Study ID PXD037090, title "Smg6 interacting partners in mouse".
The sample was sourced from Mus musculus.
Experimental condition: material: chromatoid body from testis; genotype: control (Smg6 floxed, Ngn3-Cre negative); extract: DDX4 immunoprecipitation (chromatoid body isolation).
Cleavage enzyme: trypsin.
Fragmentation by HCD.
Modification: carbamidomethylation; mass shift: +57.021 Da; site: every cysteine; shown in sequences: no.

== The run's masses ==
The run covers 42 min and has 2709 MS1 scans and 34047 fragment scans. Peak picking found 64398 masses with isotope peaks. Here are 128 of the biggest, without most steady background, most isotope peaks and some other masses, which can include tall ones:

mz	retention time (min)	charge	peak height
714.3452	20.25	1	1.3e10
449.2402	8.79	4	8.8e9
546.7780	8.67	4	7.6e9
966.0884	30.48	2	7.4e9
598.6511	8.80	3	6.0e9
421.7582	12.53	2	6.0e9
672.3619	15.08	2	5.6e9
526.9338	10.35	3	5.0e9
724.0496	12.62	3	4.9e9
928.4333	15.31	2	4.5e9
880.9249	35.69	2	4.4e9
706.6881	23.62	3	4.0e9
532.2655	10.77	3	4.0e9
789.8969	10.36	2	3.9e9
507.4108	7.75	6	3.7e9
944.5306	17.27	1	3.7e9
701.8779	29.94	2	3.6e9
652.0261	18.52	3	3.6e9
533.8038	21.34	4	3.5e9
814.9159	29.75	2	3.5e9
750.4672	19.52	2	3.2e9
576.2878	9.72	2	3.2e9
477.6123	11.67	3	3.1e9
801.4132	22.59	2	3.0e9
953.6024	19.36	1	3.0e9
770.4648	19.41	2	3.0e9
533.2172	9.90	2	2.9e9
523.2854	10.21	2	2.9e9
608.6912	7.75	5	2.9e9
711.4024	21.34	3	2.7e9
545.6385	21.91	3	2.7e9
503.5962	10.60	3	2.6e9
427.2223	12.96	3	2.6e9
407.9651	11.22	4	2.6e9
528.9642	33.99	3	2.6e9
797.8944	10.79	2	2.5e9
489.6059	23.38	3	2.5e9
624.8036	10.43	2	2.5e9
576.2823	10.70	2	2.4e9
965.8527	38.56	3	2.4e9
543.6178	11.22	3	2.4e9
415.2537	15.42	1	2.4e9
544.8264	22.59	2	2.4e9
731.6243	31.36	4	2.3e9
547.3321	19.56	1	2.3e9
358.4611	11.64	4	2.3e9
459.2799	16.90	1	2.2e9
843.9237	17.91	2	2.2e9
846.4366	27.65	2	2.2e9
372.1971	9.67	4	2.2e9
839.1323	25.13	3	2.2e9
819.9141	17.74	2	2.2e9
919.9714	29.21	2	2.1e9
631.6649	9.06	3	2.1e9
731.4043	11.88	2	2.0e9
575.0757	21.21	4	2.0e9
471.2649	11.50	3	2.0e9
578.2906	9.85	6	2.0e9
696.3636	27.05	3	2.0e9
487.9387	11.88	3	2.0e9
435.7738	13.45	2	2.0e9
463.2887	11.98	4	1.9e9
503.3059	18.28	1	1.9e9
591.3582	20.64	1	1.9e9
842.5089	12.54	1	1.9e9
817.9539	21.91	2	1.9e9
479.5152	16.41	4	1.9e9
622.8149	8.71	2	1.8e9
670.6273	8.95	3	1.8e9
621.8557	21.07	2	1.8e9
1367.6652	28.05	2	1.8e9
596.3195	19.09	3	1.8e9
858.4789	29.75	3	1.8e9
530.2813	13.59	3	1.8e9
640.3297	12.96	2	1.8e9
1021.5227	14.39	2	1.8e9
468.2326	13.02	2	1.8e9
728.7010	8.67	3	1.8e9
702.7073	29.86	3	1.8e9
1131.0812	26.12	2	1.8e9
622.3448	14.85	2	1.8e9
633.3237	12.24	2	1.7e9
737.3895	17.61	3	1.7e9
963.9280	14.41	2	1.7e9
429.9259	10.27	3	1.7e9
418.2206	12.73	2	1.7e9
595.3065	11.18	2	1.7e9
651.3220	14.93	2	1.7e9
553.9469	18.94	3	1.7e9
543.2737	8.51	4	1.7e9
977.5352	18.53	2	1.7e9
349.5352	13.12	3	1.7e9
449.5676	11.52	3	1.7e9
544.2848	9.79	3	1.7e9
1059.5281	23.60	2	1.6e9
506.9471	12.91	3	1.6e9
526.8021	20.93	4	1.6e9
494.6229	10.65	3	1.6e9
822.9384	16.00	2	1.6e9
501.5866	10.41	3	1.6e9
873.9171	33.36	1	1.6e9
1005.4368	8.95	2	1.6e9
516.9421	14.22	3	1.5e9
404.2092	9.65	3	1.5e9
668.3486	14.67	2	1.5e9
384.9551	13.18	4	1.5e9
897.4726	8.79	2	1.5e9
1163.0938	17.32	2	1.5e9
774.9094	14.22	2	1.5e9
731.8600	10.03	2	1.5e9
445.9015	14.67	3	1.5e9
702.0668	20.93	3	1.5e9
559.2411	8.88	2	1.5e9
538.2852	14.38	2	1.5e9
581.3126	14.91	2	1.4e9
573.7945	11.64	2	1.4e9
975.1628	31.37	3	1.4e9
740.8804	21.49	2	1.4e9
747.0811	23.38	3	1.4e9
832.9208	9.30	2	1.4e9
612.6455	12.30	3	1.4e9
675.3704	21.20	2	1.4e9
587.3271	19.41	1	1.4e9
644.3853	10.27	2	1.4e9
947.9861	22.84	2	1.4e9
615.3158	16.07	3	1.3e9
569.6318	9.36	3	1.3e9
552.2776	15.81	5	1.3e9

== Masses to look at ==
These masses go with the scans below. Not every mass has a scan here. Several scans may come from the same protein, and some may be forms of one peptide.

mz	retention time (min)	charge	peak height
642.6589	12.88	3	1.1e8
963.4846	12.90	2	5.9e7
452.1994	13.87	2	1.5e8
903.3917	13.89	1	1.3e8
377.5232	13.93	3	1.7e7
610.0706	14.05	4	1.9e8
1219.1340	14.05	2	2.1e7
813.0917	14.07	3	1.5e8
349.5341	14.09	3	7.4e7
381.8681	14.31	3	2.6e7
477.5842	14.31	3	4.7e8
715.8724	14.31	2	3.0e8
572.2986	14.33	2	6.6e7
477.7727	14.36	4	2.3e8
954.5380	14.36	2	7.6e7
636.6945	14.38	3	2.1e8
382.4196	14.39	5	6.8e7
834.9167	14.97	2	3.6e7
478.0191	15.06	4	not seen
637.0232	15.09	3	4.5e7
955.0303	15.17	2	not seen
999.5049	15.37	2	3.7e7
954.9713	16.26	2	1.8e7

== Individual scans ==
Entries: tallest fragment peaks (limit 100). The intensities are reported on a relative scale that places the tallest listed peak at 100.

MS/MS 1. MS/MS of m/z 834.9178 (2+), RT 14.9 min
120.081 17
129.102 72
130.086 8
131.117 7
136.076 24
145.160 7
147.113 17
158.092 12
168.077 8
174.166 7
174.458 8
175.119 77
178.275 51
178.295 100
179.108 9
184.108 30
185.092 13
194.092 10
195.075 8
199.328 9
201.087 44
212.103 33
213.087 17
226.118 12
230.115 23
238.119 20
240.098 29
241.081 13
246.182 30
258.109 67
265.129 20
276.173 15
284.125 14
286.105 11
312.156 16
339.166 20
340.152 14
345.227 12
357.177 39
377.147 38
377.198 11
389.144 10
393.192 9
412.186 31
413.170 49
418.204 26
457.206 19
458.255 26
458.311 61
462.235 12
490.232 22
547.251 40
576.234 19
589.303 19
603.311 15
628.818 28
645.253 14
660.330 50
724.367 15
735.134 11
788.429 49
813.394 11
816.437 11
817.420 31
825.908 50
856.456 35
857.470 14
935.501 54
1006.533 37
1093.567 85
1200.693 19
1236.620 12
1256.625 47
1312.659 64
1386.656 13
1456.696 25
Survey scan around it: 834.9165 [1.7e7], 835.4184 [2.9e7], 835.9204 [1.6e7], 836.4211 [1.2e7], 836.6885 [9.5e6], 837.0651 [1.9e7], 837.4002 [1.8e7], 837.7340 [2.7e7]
Sequences that fit:
- QEVPSQGSPAVMPDVK 90%
Source protein: Tudor domain-containing protein 7 (Tdrd7, Q8K1H1)
Peak labels:
129.102 y(1)-H2O
130.086 y(1)-NH3
147.113 y(1)
230.115 a(2)
240.098 b(2)-H2O
241.081 b(2)-NH3
246.182 y(2)
258.109 b(2)
312.156 PDV internal
339.166 b(3)-H2O
340.152 b(3)-NH3
357.177 b(3)
457.206 PSQGS internal
458.255 y(4)
589.303 y(5)
825.908 prec-H2O²⁺
856.456 y(8)
1312.659 y(13)

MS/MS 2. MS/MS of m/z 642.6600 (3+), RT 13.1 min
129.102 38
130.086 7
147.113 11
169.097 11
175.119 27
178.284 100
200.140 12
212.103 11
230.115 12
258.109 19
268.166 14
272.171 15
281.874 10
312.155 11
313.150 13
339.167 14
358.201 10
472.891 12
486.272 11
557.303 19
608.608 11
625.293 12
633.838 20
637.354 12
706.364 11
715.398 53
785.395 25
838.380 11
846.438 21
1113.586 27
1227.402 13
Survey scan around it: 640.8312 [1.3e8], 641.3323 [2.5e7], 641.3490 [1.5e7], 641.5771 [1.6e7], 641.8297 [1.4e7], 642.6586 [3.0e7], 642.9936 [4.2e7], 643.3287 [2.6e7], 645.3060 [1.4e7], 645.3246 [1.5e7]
Relative to scan 1, this peptide measures about 257.14 Da heavier. Recurring here: that scan's b(2) and y(1). Shifted by that mass: scan 1's y(4) to 715.398 (y(6) here), y(5) to 846.438 (y(7) here), y(8) to 1113.586 (y(10) here).
Sequences that fit:
- QEVPSQGSPAVMPDVKEK 90%
Source protein: Tudor domain-containing protein 7 (Tdrd7, Q8K1H1)
Peak labels:
129.102 y(1)-H2O
130.086 y(1)-NH3
147.113 y(1)
230.115 a(2)
258.109 b(2)
268.166 PAV internal
312.155 PDV internal
313.150 PSQ internal
339.167 b(3)-H2O
358.201 y(6)²⁺
557.303 y(10)²⁺
715.398 y(6)
785.395 y(15)²⁺
846.438 y(7)
1113.586 y(10)

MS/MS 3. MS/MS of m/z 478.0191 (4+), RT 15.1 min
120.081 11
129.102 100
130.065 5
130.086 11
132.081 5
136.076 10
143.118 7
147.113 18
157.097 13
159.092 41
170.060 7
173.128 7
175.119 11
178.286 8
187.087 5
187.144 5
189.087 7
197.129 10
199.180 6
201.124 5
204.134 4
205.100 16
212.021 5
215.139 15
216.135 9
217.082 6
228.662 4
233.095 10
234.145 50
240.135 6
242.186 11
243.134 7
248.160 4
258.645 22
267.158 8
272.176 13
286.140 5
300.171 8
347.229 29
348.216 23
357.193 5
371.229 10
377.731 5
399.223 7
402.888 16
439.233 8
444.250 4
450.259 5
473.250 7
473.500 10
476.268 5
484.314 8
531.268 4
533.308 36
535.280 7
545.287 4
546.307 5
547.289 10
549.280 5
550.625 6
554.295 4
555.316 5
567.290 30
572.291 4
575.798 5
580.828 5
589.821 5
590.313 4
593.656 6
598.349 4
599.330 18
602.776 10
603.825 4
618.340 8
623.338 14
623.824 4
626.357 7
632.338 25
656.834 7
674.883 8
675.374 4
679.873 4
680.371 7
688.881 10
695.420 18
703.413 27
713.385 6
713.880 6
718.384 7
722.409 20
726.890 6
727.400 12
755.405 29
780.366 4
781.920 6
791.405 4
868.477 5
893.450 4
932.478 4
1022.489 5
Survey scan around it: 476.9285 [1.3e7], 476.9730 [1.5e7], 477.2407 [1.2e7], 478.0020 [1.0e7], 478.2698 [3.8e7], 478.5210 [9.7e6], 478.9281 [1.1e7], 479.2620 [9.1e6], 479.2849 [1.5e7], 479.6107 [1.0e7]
Sequences that fit:
- IKEILDKHNN[Deamidated]GIWISK 85%
- IKEILDKHN[Deamidated]NGIWISK 10%
The peaks do not settle the modification site.
Source protein: Tudor domain-containing protein 7 (Tdrd7, Q8K1H1)
Peak labels, taking the likeliest candidate:
129.102 y(1)-H2O
130.086 y(1)-NH3
147.113 y(1)
159.092 Imm-W
216.135 y(2)-H2O
234.145 y(2)
242.186 b(2)
258.645 y(4)-NH3²⁺
267.158 y(4)²⁺
286.140 N[Deamidated]GI internal
347.229 y(3)
357.193 GIW internal
371.229 b(3)
402.888 b(10)³⁺
484.314 b(4)
533.308 y(4)
535.280 y(9)²⁺
590.313 y(10)-H2O²⁺
603.825 b(10)²⁺
623.338 b(11)-H2O²⁺
623.824 b(11)-NH3²⁺
632.338 b(11)²⁺
656.834 y(11)²⁺
679.873 b(12)-H2O²⁺
680.371 b(12)-NH3²⁺
688.881 b(12)²⁺
703.413 y(6)
713.385 y(12)²⁺
713.880 y(12)²⁺ 13C
781.920 b(13)²⁺
932.478 y(8)

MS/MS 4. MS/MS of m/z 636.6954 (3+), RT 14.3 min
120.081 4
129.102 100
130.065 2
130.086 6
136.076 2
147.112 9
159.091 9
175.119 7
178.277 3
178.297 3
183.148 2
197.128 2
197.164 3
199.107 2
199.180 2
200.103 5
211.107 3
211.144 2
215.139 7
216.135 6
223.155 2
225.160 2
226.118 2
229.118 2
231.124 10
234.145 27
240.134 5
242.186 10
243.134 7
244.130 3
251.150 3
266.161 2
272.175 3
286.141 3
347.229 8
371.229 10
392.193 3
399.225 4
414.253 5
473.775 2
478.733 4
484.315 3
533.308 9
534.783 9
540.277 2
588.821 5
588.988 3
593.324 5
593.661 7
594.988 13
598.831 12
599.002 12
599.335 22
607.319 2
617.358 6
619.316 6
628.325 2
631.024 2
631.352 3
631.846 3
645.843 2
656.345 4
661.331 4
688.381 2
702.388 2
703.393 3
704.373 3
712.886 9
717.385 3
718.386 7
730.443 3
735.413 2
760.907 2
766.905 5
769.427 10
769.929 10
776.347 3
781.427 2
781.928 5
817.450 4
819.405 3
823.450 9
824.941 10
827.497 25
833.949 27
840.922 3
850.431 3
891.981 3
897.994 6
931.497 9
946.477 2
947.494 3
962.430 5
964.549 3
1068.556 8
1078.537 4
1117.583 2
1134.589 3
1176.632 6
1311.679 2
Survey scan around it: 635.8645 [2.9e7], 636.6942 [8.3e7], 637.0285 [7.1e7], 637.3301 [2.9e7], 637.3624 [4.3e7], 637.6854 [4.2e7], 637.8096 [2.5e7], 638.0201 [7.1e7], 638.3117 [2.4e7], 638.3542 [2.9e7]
Compared with scan 3, the neutral mass is about 0.98 Da lighter. Recurring here: that scan's b(2), b(3), b(4), y(1), y(2), y(3) and y(4). Shifted by that mass, divided by the ion's charge: scan 3's b(11)²⁺ to 631.846, b(12)²⁺ to 688.381, b(13)²⁺ to 781.427, y(8) to 931.497, y(9)²⁺ to 534.783.
Sequences that fit:
- IKEILDKHNNGIWISK 99%
Source protein: Tudor domain-containing protein 7 (Tdrd7, Q8K1H1)
Peak labels:
129.102 y(1)-H2O
130.086 y(1)-NH3
147.112 y(1)
159.091 Imm-W
216.135 y(2)-H2O
225.160 b(2)-NH3
234.145 y(2)
242.186 b(2)
347.229 y(3)
371.229 b(3)
484.315 b(4)
533.308 y(4)
534.783 y(9)²⁺
598.831 y(10)²⁺
599.002 y(15)³⁺
599.335 y(15)³⁺ 13C
631.024 prec-NH3³⁺
631.846 b(11)²⁺
656.345 y(11)²⁺
688.381 b(12)²⁺
704.373 y(12)-NH3²⁺
712.886 y(12)²⁺
760.907 y(13)-NH3²⁺
769.427 y(13)²⁺
769.929 y(13)²⁺ 13C
781.427 b(13)²⁺
817.450 y(7)
824.941 y(14)-H2O²⁺
833.949 y(14)²⁺
897.994 y(15)²⁺
931.497 y(8)
1068.556 y(9)
1311.679 y(11)
Another precursor seems to contribute: KHLEINPDHPIVETLR, charge 3, m/z 637.69; its peaks: y(1) 175.119, b(2) 266.161, y(5) 617.358, y(6) 730.443, b(6) 735.413, y(7) 827.497, b(8) 947.494, y(10) 1176.632

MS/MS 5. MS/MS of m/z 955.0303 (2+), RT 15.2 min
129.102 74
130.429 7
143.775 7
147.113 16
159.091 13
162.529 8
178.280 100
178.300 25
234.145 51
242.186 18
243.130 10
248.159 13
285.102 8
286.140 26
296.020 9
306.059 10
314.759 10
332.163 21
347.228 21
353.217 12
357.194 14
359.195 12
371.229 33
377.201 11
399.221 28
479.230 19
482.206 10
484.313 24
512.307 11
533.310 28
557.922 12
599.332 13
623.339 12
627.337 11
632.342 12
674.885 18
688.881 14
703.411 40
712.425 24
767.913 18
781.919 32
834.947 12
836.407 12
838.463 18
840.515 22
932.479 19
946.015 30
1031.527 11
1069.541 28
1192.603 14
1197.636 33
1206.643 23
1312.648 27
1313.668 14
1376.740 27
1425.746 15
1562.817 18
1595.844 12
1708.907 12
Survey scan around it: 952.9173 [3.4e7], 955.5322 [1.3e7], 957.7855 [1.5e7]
The same neutral mass as scan 3, in a different charge state and at about the same time. The peaks in common include that scan's b(12)²⁺, b(13)²⁺, y(1), y(2), y(3), y(4), y(6) and y(8).
Sequences that fit:
- IKEILDKHNN[Deamidated]GIWISK 98%
Source protein: Tudor domain-containing protein 7 (Tdrd7, Q8K1H1)
Peak labels:
129.102 y(1)-H2O
147.113 y(1)
159.091 Imm-W
234.145 y(2)
242.186 b(2)
286.140 N[Deamidated]GI internal
347.228 y(3)
353.217 b(3)-H2O
357.194 GIW internal
371.229 b(3)
484.313 b(4)
533.310 y(4)
623.339 b(11)-H2O²⁺
632.342 b(11)²⁺
688.881 b(12)²⁺
703.411 y(6)
712.425 b(6)
781.919 b(13)²⁺
838.463 b(14)²⁺
840.515 b(7)
932.479 y(8)
946.015 prec-H2O²⁺
1069.541 y(9)
1197.636 y(10)
1206.643 b(10)
1312.648 y(11)
1376.740 b(12)
1425.746 y(12)
1562.817 b(13)

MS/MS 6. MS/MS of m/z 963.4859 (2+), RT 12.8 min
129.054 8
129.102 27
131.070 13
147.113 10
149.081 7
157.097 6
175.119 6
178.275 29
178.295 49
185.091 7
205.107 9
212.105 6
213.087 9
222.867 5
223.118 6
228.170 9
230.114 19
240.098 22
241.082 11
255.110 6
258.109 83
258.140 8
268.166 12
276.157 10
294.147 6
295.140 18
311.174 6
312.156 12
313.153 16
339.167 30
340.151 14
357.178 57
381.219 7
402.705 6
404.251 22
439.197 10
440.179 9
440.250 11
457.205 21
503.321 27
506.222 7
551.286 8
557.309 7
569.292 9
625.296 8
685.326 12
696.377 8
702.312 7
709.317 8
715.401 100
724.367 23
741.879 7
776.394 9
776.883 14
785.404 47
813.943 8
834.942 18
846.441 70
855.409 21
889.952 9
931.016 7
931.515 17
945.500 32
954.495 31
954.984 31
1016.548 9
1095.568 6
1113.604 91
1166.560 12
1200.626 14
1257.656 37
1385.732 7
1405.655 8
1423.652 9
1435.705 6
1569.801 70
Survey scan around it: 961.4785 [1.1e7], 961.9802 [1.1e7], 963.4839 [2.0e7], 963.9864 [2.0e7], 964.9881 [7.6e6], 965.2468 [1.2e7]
The same neutral mass as scan 2, in a different charge state and at about the same time. The peaks in common include scan 2's b(2), y(1), y(6), y(7), y(10), y(10)²⁺ and y(15)²⁺.
Sequences that fit:
- QEVPSQGSPAVMPDVKEK 99%
Source protein: Tudor domain-containing protein 7 (Tdrd7, Q8K1H1)
Peak labels:
129.102 y(1)-H2O
147.113 y(1)
157.097 PS-CO internal
185.091 PS internal
213.087 PD internal
228.170 VK internal
230.114 a(2)
240.098 b(2)-H2O
241.082 b(2)-NH3
258.109 b(2)
268.166 PAV internal
276.157 y(2)
295.140 PSQ-H2O internal
312.156 PDV internal
313.153 PSQ internal
339.167 b(3)-H2O
340.151 b(3)-NH3
357.178 b(3)
404.251 y(3)
440.250 PDVK internal
457.205 PSQGS internal
503.321 y(4)
557.309 y(10)²⁺
569.292 PDVKE internal
709.317 b(7)-NH3
715.401 y(6)
776.394 y(15)-H2O²⁺
776.883 y(15)-NH3²⁺
785.404 y(15)²⁺
834.942 y(16)²⁺
846.441 y(7)
954.984 prec-NH3²⁺
1016.548 y(9)
1113.604 y(10)
1200.626 y(11)
1257.656 y(12)
1405.655 b(14)-H2O
1423.652 b(14)
1569.801 y(15)

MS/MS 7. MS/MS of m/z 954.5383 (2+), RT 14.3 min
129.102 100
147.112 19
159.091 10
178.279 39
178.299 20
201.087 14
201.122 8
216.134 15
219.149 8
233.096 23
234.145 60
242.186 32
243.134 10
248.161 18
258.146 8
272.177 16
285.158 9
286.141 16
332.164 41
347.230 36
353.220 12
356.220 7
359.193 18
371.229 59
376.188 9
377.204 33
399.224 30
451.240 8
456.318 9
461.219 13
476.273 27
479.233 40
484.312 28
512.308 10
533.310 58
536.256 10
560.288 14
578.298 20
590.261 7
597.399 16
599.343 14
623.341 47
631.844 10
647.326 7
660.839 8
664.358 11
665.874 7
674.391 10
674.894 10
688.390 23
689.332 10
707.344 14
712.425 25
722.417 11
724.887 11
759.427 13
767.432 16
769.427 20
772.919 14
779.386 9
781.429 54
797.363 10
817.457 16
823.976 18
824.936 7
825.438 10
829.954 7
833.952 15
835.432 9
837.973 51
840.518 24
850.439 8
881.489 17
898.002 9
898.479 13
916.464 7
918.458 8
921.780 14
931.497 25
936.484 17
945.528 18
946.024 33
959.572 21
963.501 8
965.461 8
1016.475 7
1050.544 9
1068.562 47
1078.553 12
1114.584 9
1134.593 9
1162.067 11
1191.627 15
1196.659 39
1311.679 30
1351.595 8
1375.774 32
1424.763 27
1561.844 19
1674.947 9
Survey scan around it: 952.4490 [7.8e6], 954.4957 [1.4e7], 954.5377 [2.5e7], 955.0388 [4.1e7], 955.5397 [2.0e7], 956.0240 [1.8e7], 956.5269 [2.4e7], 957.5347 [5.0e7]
Same neutral mass as scan 4, at another charge and at about the same time. Shared peaks include scan 4's y(4), y(7), y(8), y(9), y(11), y(13)²⁺, y(14)²⁺ and y(15)²⁺.
Sequences that fit:
- IKEILDKHNNGIWISK 99%
Source protein: Tudor domain-containing protein 7 (Tdrd7, Q8K1H1)
Peak labels:
129.102 y(1)-H2O
147.112 y(1)
159.091 Imm-W
201.122 IS internal
216.134 y(2)-H2O
234.145 y(2)
242.186 b(2)
243.134 EI internal
258.146 KE internal
285.158 NGI internal
347.230 y(3)
353.220 b(3)-H2O
356.220 EIL internal
371.229 b(3)
456.318 a(4)
484.312 b(4)
533.310 y(4)
597.399 b(5)
623.341 b(11)-NH3²⁺
631.844 b(11)²⁺
688.390 b(12)²⁺
712.425 b(6)
769.427 y(13)²⁺
772.919 b(13)-NH3²⁺
781.429 b(13)²⁺
817.457 y(7)
824.936 y(14)-H2O²⁺
825.438 y(14)-NH3²⁺
833.952 y(14)²⁺
837.973 b(14)²⁺
840.518 b(7)
881.489 b(15)²⁺
898.002 y(15)²⁺
931.497 y(8)
945.528 prec-H2O²⁺
946.024 prec-NH3²⁺
959.572 b(8)-H2O
1050.544 y(9)-H2O
1068.562 y(9)
1196.659 y(10)
1311.679 y(11)
1375.774 b(12)
1424.763 y(12)
1561.844 b(13)
1674.947 b(14)

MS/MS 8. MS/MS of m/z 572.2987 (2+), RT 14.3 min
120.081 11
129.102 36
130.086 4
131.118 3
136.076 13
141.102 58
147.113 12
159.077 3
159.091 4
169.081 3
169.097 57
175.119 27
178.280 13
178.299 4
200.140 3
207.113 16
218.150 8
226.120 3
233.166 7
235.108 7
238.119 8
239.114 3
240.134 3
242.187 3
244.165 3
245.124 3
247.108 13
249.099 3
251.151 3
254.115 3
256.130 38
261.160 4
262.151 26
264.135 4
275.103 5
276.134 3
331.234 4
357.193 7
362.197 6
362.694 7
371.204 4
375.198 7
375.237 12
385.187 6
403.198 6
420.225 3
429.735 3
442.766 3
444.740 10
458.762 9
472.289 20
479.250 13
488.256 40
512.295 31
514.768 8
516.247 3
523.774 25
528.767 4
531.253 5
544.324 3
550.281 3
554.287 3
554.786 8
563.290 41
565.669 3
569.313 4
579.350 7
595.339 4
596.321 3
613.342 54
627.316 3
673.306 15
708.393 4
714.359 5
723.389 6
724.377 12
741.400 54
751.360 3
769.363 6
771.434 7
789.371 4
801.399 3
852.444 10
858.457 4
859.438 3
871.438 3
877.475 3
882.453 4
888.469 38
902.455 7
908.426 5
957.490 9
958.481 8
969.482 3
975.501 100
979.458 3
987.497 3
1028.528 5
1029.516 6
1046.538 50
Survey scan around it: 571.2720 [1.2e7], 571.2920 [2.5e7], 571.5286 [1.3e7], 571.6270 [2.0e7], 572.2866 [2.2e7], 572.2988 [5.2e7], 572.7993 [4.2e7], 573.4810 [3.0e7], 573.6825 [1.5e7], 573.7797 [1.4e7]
Sequences that fit:
- PASFQTHISR 99%
Source protein: Tudor domain-containing protein 7 (Tdrd7, Q8K1H1)
Peak labels:
120.081 Imm-F
141.102 a(2)
159.077 AS internal
169.097 b(2)
175.119 y(1)
207.113 SF-CO internal
235.108 SF internal
238.119 b(3)-H2O
239.114 TH internal
245.124 y(2)-NH3
251.151 HI internal
256.130 b(3)
262.151 y(2)
276.134 FQ internal
362.197 y(6)-H2O²⁺
362.694 y(6)-NH3²⁺
371.204 y(6)²⁺
375.237 y(3)
385.187 b(7)²⁺
403.198 b(4)
444.740 y(7)²⁺
479.250 y(8)-H2O²⁺
488.256 y(8)²⁺
512.295 y(4)
514.768 y(9)-H2O²⁺
523.774 y(9)²⁺
531.253 b(5)
563.290 prec-H2O²⁺
596.321 y(5)-NH3
613.342 y(5)
723.389 y(6)-H2O
724.377 y(6)-NH3
741.400 y(6)
751.360 b(7)-H2O
769.363 b(7)
871.438 y(7)-NH3
882.453 b(8)
888.469 y(7)
957.490 y(8)-H2O
958.481 y(8)-NH3
969.482 b(9)
975.501 y(8)
1028.528 y(9)-H2O
1029.516 y(9)-NH3
1046.538 y(9)

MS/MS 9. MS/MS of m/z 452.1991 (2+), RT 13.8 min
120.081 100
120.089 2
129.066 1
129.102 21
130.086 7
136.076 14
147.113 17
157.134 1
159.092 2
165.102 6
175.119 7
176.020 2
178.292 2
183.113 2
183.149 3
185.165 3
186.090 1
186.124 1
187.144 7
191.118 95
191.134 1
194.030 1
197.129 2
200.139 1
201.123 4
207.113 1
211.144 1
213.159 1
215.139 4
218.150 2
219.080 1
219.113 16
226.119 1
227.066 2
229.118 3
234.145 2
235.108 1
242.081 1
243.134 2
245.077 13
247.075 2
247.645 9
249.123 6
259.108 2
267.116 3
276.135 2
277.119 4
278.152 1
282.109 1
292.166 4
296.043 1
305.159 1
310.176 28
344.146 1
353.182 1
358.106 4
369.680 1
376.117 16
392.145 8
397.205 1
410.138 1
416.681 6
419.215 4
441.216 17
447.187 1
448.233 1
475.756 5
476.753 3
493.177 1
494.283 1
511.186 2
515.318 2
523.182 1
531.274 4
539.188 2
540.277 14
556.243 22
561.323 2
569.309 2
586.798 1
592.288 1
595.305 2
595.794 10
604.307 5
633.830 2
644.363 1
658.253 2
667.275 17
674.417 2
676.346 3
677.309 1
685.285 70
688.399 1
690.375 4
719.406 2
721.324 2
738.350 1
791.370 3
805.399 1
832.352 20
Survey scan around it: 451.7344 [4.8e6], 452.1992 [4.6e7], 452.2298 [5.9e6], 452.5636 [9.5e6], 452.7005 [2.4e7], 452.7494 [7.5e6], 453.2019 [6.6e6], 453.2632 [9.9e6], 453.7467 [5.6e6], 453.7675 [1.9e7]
Sequences that fit:
- AFEDMYK 99%
Source protein: Tudor domain-containing protein 7 (Tdrd7, Q8K1H1)
Peak labels:
120.081 Imm-F
129.102 y(1)-H2O
130.086 y(1)-NH3
136.076 Imm-Y
147.113 y(1)
191.118 a(2)
219.080 DM-CO internal
219.113 b(2)
227.066 ED-H2O internal
245.077 ED internal
247.075 DM internal
249.123 FE-CO internal
259.108 FE-H2O internal
277.119 FE internal
292.166 y(2)-H2O
310.176 y(2)
358.106 EDM-H2O internal
376.117 EDM internal
392.145 FED internal
410.138 DMY internal
416.681 y(6)²⁺
441.216 y(3)
523.182 FEDM internal
556.243 y(4)
667.275 y(5)-H2O
685.285 y(5)
832.352 y(6)

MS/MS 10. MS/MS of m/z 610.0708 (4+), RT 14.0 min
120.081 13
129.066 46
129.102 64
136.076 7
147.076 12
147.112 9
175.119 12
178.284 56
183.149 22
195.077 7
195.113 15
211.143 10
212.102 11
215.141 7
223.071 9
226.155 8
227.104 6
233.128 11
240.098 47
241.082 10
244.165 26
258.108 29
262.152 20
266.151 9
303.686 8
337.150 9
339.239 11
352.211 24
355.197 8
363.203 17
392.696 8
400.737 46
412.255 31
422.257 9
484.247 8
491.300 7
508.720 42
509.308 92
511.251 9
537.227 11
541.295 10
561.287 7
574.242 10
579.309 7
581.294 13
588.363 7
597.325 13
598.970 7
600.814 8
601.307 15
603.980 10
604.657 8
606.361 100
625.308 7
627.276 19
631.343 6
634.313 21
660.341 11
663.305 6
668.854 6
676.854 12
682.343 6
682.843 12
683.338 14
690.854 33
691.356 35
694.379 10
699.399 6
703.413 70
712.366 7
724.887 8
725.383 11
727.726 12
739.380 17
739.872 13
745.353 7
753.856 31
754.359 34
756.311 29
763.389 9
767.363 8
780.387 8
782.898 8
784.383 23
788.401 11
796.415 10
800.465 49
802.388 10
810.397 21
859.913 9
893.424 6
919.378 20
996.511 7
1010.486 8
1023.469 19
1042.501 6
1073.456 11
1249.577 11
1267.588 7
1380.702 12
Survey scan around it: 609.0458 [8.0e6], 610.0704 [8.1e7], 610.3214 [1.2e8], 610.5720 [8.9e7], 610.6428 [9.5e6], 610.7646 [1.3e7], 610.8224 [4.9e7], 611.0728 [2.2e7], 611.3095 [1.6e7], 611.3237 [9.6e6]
Sequences that fit:
- EQPLKSDQDPEKELPPPPPAPK 90%
Source protein: Tudor domain-containing protein 7 (Tdrd7, Q8K1H1)
Peak labels:
129.102 y(1)-H2O
147.112 y(1)
226.155 y(2)-H2O
240.098 b(2)-H2O
241.082 b(2)-NH3
244.165 y(2)
258.108 b(2)
266.151 PPA internal
303.686 y(6)²⁺
337.150 b(3)-H2O
339.239 PLK internal
352.211 y(7)²⁺
355.197 PEK internal
363.203 PPPA internal
400.737 y(8)²⁺
412.255 y(4)
509.308 y(5)
541.295 PLKSD internal
579.309 b(5)-NH3
597.325 PEKEL internal
606.361 y(6)
694.379 PEKELP internal
703.413 y(7)
753.856 b(13)-H2O²⁺
754.359 b(13)-H2O²⁺ 13C
780.387 b(7)-H2O
800.465 y(8)
810.397 b(14)-H2O²⁺
1023.469 b(9)-H2O
1249.577 b(11)-H2O
1267.588 b(11)

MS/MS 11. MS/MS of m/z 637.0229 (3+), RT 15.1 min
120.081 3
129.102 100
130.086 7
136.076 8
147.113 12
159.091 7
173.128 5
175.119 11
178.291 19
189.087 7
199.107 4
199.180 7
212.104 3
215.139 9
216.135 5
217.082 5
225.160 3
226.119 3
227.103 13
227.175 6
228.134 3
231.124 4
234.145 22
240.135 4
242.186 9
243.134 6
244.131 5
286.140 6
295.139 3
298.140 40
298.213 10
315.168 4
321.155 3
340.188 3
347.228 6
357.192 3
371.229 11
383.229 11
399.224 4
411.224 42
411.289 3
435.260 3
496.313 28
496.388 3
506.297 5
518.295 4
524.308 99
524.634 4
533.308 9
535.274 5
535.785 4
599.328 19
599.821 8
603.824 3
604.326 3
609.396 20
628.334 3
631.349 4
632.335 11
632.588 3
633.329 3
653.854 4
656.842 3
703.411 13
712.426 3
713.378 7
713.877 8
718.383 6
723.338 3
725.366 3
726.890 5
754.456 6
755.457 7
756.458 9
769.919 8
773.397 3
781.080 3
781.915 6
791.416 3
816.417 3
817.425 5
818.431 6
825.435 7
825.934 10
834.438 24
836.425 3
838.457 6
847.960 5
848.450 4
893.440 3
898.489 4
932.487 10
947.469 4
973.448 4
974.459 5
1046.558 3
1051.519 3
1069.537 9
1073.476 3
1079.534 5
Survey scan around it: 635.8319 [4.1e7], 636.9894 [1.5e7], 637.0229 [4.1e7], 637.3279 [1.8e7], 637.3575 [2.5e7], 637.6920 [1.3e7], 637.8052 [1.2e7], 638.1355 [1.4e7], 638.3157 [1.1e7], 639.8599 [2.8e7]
The same neutral mass as scan 3, at another charge and at about the same time. The peaks in common include that scan's y(2), y(3), y(4), y(6), y(8), y(9)²⁺, y(11)²⁺ and y(12)²⁺.
Sequences that fit:
- IKEILDKHNN[Deamidated]GIWISK 98%
Source protein: Tudor domain-containing protein 7 (Tdrd7, Q8K1H1)
Peak labels:
129.102 y(1)-H2O
130.086 y(1)-NH3
147.113 y(1)
159.091 Imm-W
216.135 y(2)-H2O
225.160 b(2)-NH3
234.145 y(2)
242.186 b(2)
286.140 N[Deamidated]GI internal
347.228 y(3)
357.192 GIW internal
371.229 b(3)
533.308 y(4)
535.274 y(9)²⁺
599.328 y(10)²⁺
603.824 b(10)²⁺
604.326 b(10)²⁺ 13C
631.349 prec-NH3³⁺
632.335 b(11)²⁺
656.842 y(11)²⁺
703.411 y(6)
712.426 b(6)
713.378 y(12)²⁺
713.877 y(12)²⁺ 13C
769.919 y(13)²⁺
773.397 b(13)-NH3²⁺
781.915 b(13)²⁺
818.431 y(7)
825.435 y(14)-H2O²⁺
825.934 y(14)-NH3²⁺
834.438 y(14)²⁺
838.457 b(14)²⁺
898.489 y(15)²⁺
932.487 y(8)
1051.519 y(9)-H2O
1069.537 y(9)

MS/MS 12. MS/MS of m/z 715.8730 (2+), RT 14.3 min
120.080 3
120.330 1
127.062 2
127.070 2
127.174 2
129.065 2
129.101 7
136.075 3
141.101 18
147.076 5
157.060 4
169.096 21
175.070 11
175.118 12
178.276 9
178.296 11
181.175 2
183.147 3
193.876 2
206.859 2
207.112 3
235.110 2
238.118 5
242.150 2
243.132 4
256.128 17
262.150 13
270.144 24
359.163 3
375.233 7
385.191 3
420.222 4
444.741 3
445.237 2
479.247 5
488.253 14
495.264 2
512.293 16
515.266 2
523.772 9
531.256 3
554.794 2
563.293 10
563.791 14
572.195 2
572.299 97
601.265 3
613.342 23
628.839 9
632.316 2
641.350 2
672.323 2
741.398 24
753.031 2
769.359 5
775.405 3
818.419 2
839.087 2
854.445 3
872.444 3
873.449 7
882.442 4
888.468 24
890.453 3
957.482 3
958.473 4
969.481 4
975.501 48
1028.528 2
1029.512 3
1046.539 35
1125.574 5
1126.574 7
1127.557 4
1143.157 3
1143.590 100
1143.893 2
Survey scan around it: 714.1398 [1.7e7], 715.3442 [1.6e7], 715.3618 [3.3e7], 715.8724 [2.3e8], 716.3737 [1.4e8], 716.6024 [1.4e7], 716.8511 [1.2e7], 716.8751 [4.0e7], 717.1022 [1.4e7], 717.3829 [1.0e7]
Relative to scan 8, this peptide measures about 287.15 Da heavier. The two peak together, so the shorter may have broken off the longer in the ion source. The peaks in common include that scan's y(5), y(6), y(7), y(7)²⁺, y(8), y(8)²⁺, y(9) and y(9)²⁺.
Sequences that fit:
- SSLPASFQTHISR 99%
Source protein: Tudor domain-containing protein 7 (Tdrd7, Q8K1H1)
Peak labels:
120.080 Imm-F
141.101 PA-CO internal
147.076 a(2)
157.060 b(2)-H2O
169.096 PA internal
175.070 b(2)
175.118 y(1)
207.112 SF-CO internal
235.110 SF internal
238.118 PAS-H2O internal
256.128 PAS internal
262.150 y(2)
270.144 b(3)-H2O
375.233 y(3)
444.741 y(7)²⁺
479.247 y(8)-H2O²⁺
488.253 y(8)²⁺
495.264 y(4)-NH3
512.293 y(4)
515.266 y(9)-NH3²⁺
523.772 y(9)²⁺
531.256 PASFQ internal
563.293 y(10)-H2O²⁺
563.791 y(10)-NH3²⁺
572.299 y(10)²⁺
613.342 y(5)
628.839 y(11)²⁺
741.398 y(6)
888.468 y(7)
957.482 y(8)-H2O
958.473 y(8)-NH3
975.501 y(8)
1028.528 y(9)-H2O
1029.512 y(9)-NH3
1046.539 y(9)
1125.574 y(10)-H2O
1126.574 y(10)-NH3
1143.590 y(10)

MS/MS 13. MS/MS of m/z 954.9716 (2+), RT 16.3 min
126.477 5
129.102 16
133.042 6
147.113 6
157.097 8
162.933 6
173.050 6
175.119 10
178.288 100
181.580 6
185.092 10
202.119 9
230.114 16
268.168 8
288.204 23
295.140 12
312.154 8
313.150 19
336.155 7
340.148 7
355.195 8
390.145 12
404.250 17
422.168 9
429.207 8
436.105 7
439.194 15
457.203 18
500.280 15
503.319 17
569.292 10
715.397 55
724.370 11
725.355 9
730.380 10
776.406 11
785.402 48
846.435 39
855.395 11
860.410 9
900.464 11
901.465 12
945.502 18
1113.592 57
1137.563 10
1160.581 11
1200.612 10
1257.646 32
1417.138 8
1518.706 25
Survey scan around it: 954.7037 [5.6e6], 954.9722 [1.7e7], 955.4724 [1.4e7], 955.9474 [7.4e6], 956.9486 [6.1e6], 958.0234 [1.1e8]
Relative to scan 6, this peptide measures about 17.03 Da lighter. The peaks in common include scan 6's y(3), y(4), y(6), y(7), y(10), y(11), y(12) and y(15)²⁺. Shifted by that mass: scan 6's b(3) to 340.148.
Sequences that fit:
- [Gln->pyro-Glu]-QEVPSQGSPAVMPDVKEK 99%
Source protein: Tudor domain-containing protein 7 (Tdrd7, Q8K1H1)
Peak labels:
129.102 y(1)-H2O
147.113 y(1)
295.140 PSQ-H2O internal
312.154 a(3)
313.150 PSQ internal
340.148 b(3)
355.195 SPAV internal
404.250 y(3)
457.203 PSQGS internal
503.319 y(4)
569.292 PDVKE internal
715.397 y(6)
776.406 y(15)-H2O²⁺
785.402 y(15)²⁺
846.435 y(7)
945.502 y(8)
1113.592 y(10)
1200.612 y(11)
1257.646 y(12)

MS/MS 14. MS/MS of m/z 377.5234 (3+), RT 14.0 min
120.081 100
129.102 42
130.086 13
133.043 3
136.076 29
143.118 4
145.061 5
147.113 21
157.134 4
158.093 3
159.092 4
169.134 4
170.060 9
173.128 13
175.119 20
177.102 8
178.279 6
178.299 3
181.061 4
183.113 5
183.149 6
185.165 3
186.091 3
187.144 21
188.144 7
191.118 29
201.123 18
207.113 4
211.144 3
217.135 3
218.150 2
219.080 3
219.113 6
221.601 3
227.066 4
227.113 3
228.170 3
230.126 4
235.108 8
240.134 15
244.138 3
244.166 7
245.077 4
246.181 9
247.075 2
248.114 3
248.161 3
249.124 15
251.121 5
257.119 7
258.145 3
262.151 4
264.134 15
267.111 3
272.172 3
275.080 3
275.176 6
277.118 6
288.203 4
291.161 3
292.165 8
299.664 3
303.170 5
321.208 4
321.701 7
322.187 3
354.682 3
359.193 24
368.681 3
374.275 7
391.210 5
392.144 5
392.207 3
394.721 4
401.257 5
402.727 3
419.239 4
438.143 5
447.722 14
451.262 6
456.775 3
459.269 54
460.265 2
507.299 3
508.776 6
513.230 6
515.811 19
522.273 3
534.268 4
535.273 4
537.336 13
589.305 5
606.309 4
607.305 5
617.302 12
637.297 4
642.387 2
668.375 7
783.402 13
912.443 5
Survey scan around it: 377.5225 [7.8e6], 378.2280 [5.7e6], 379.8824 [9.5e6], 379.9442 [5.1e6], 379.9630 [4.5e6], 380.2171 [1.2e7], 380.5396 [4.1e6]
Compared with scan 9, this peptide measures about 227.16 Da heavier. Shared peaks include scan 9's b(2) and y(1). Shifted by that mass: scan 9's y(2) to 537.336 (y(4) here), y(3) to 668.375 (y(5) here), y(4) to 783.402 (y(6) here), y(5) to 912.443 (y(7) here).
Sequences that fit:
- AFEDMYKVK 99%
Source protein: Tudor domain-containing protein 7 (Tdrd7, Q8K1H1)
Peak labels:
120.081 Imm-F
129.102 y(1)-H2O
130.086 y(1)-NH3
136.076 Imm-Y
147.113 y(1)
191.118 a(2)
219.113 b(2)
228.170 y(2)-H2O
246.181 y(2)
374.275 y(3)
392.144 FED internal
392.207 y(6)²⁺
447.722 y(7)-H2O²⁺
522.273 MYKV internal
537.336 y(4)
668.375 y(5)
783.402 y(6)
912.443 y(7)

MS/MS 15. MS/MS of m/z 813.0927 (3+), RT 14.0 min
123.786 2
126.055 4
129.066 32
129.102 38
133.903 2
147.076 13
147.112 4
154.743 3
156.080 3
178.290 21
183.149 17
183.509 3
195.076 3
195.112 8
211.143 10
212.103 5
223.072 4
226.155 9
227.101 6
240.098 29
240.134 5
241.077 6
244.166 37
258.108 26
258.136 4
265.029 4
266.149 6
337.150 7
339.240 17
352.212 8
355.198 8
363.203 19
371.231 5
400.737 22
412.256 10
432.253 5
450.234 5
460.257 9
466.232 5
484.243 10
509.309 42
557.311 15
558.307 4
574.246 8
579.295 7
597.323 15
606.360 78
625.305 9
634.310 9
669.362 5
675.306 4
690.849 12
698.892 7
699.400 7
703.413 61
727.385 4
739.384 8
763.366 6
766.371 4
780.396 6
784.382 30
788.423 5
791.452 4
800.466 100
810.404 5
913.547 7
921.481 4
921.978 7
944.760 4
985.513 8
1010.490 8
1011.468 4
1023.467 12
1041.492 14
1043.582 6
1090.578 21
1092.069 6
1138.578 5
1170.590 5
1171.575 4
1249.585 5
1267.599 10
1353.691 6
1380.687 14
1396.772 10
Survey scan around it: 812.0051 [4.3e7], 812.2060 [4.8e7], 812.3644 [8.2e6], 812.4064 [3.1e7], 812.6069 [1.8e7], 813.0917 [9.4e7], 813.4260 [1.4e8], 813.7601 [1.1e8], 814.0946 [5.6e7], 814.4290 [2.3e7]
Same neutral mass as scan 10, at another charge and at about the same time. The peaks in common include scan 10's y(2), y(4), y(5), y(6), y(7), y(7)²⁺, y(8) and y(8)²⁺.
Sequences that fit:
- EQPLKSDQDPEKELPPPPPAPK 99%
Source protein: Tudor domain-containing protein 7 (Tdrd7, Q8K1H1)
Peak labels:
129.102 y(1)-H2O
147.112 y(1)
183.149 PL-CO internal
195.112 PP internal
211.143 PL internal
226.155 y(2)-H2O
227.101 PE internal
240.098 b(2)-H2O
241.077 b(2)-NH3
244.166 y(2)
258.108 b(2)
266.149 PPA internal
337.150 b(3)-H2O
339.240 PLK internal
352.212 y(7)²⁺
355.198 PEK internal
363.203 PPPA internal
371.231 KEL internal
400.737 y(8)²⁺
412.256 y(4)
450.234 b(4)-H2O
460.257 PPPPA internal
484.243 PEKE internal
509.309 y(5)
557.311 PPPPPA internal
597.323 PEKEL internal
606.360 y(6)
698.892 y(13)²⁺
703.413 y(7)
780.396 b(7)-H2O
800.466 y(8)
810.404 b(14)-H2O²⁺
913.547 y(9)
985.513 y(18)²⁺
1023.467 b(9)-H2O
1041.492 b(9)
1090.578 y(20)²⁺
1249.585 b(11)-H2O
1396.772 y(13)

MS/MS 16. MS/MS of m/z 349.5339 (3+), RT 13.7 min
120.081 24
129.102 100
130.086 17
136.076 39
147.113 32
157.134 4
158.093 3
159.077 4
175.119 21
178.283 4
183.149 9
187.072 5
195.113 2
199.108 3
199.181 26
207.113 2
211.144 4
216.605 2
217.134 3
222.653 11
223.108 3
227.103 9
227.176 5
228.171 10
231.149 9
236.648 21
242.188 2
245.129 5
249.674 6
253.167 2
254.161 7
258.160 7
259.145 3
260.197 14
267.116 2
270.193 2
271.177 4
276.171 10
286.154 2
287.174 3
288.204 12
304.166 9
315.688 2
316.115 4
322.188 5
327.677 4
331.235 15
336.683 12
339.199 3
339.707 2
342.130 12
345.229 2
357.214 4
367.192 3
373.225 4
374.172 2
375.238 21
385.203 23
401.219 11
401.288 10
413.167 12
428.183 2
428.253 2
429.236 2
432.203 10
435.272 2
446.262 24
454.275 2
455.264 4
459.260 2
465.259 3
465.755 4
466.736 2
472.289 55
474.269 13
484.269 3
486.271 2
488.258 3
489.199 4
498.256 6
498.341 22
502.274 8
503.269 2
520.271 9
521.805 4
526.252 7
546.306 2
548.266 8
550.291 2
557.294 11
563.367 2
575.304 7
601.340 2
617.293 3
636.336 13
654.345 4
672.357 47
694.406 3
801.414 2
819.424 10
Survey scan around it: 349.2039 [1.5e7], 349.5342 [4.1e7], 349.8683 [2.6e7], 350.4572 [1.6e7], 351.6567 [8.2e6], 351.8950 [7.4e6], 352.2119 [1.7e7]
Sequences that fit:
- VKFPEDALK 99%
Source protein: Tudor domain-containing protein 7 (Tdrd7, Q8K1H1)
Peak labels:
120.081 Imm-F
129.102 y(1)-H2O
130.086 y(1)-NH3
147.113 y(1)
159.077 DA-CO internal
187.072 DA internal
199.108 PE-CO internal
211.144 b(2)-NH3
217.134 FP-CO internal
227.103 PE internal
228.171 b(2)
236.648 b(4)²⁺
242.188 y(2)-H2O
245.129 FP internal
260.197 y(2)
276.171 KF internal
316.115 EDA internal
327.677 y(6)-H2O²⁺
331.235 y(3)
336.683 y(6)²⁺
342.130 PED internal
373.225 KFP internal
374.172 FPE internal
375.238 b(3)
413.167 PEDA internal
428.253 y(4)-H2O
429.236 y(4)-NH3
446.262 y(4)
455.264 b(4)-NH3
465.259 y(8)-H2O²⁺
465.755 y(8)-NH3²⁺
472.289 b(4)
474.269 y(8)²⁺
489.199 FPED internal
526.252 PEDAL internal
557.294 y(5)-H2O
575.304 y(5)
601.340 b(5)
654.345 y(6)-H2O
672.357 y(6)
801.414 y(7)-H2O
819.424 y(7)
Another precursor seems to contribute: RPMYPILR, charge 3, m/z 349.20; its peaks: y(1) 175.119, b(2) 254.161, y(2) 288.204, b(3) 385.203, y(3) 401.288, y(4) 498.341, b(4) 548.266

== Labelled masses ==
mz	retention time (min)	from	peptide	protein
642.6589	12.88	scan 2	QEVPSQGSPAVMPDVKEK	Tdrd7
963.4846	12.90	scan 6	QEVPSQGSPAVMPDVKEK	Tdrd7
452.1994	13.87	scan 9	AFEDMYK	Tdrd7
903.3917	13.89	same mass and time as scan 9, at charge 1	AFEDMYK	Tdrd7
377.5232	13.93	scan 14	AFEDMYKVK	Tdrd7
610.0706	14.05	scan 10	EQPLKSDQDPEKELPPPPPAPK	Tdrd7
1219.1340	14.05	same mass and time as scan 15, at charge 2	EQPLKSDQDPEKELPPPPPAPK	Tdrd7
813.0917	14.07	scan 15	EQPLKSDQDPEKELPPPPPAPK	Tdrd7
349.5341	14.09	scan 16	VKFPEDALK	Tdrd7
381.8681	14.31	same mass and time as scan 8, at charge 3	PASFQTHISR	Tdrd7
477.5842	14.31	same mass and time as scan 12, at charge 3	SSLPASFQTHISR	Tdrd7
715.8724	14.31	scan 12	SSLPASFQTHISR	Tdrd7
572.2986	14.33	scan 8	PASFQTHISR	Tdrd7
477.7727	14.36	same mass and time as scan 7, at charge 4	IKEILDKHNNGIWISK	Tdrd7
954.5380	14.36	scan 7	IKEILDKHNNGIWISK	Tdrd7
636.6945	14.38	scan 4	IKEILDKHNNGIWISK	Tdrd7
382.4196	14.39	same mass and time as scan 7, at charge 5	IKEILDKHNNGIWISK	Tdrd7
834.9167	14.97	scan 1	QEVPSQGSPAVMPDVK	Tdrd7
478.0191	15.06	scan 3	IKEILDKHNN[Deamidated]GIWISK (site uncertain)	Tdrd7
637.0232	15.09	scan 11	IKEILDKHNN[Deamidated]GIWISK	Tdrd7
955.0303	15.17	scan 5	IKEILDKHNN[Deamidated]GIWISK	Tdrd7
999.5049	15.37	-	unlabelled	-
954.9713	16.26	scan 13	[Gln->pyro-Glu]-QEVPSQGSPAVMPDVKEK	Tdrd7

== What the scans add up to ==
- Scans 1, 2, 3, 4, 5, 6, 7, 8, 9, 10, 11, 12, 13, 14, 15 and 16: 9 peptides of Tudor domain-containing protein 7 (Tdrd7, Q8K1H1). These scans cover residues 182-194, 230-245, 293-332 and 352-367 of its 1086 residues.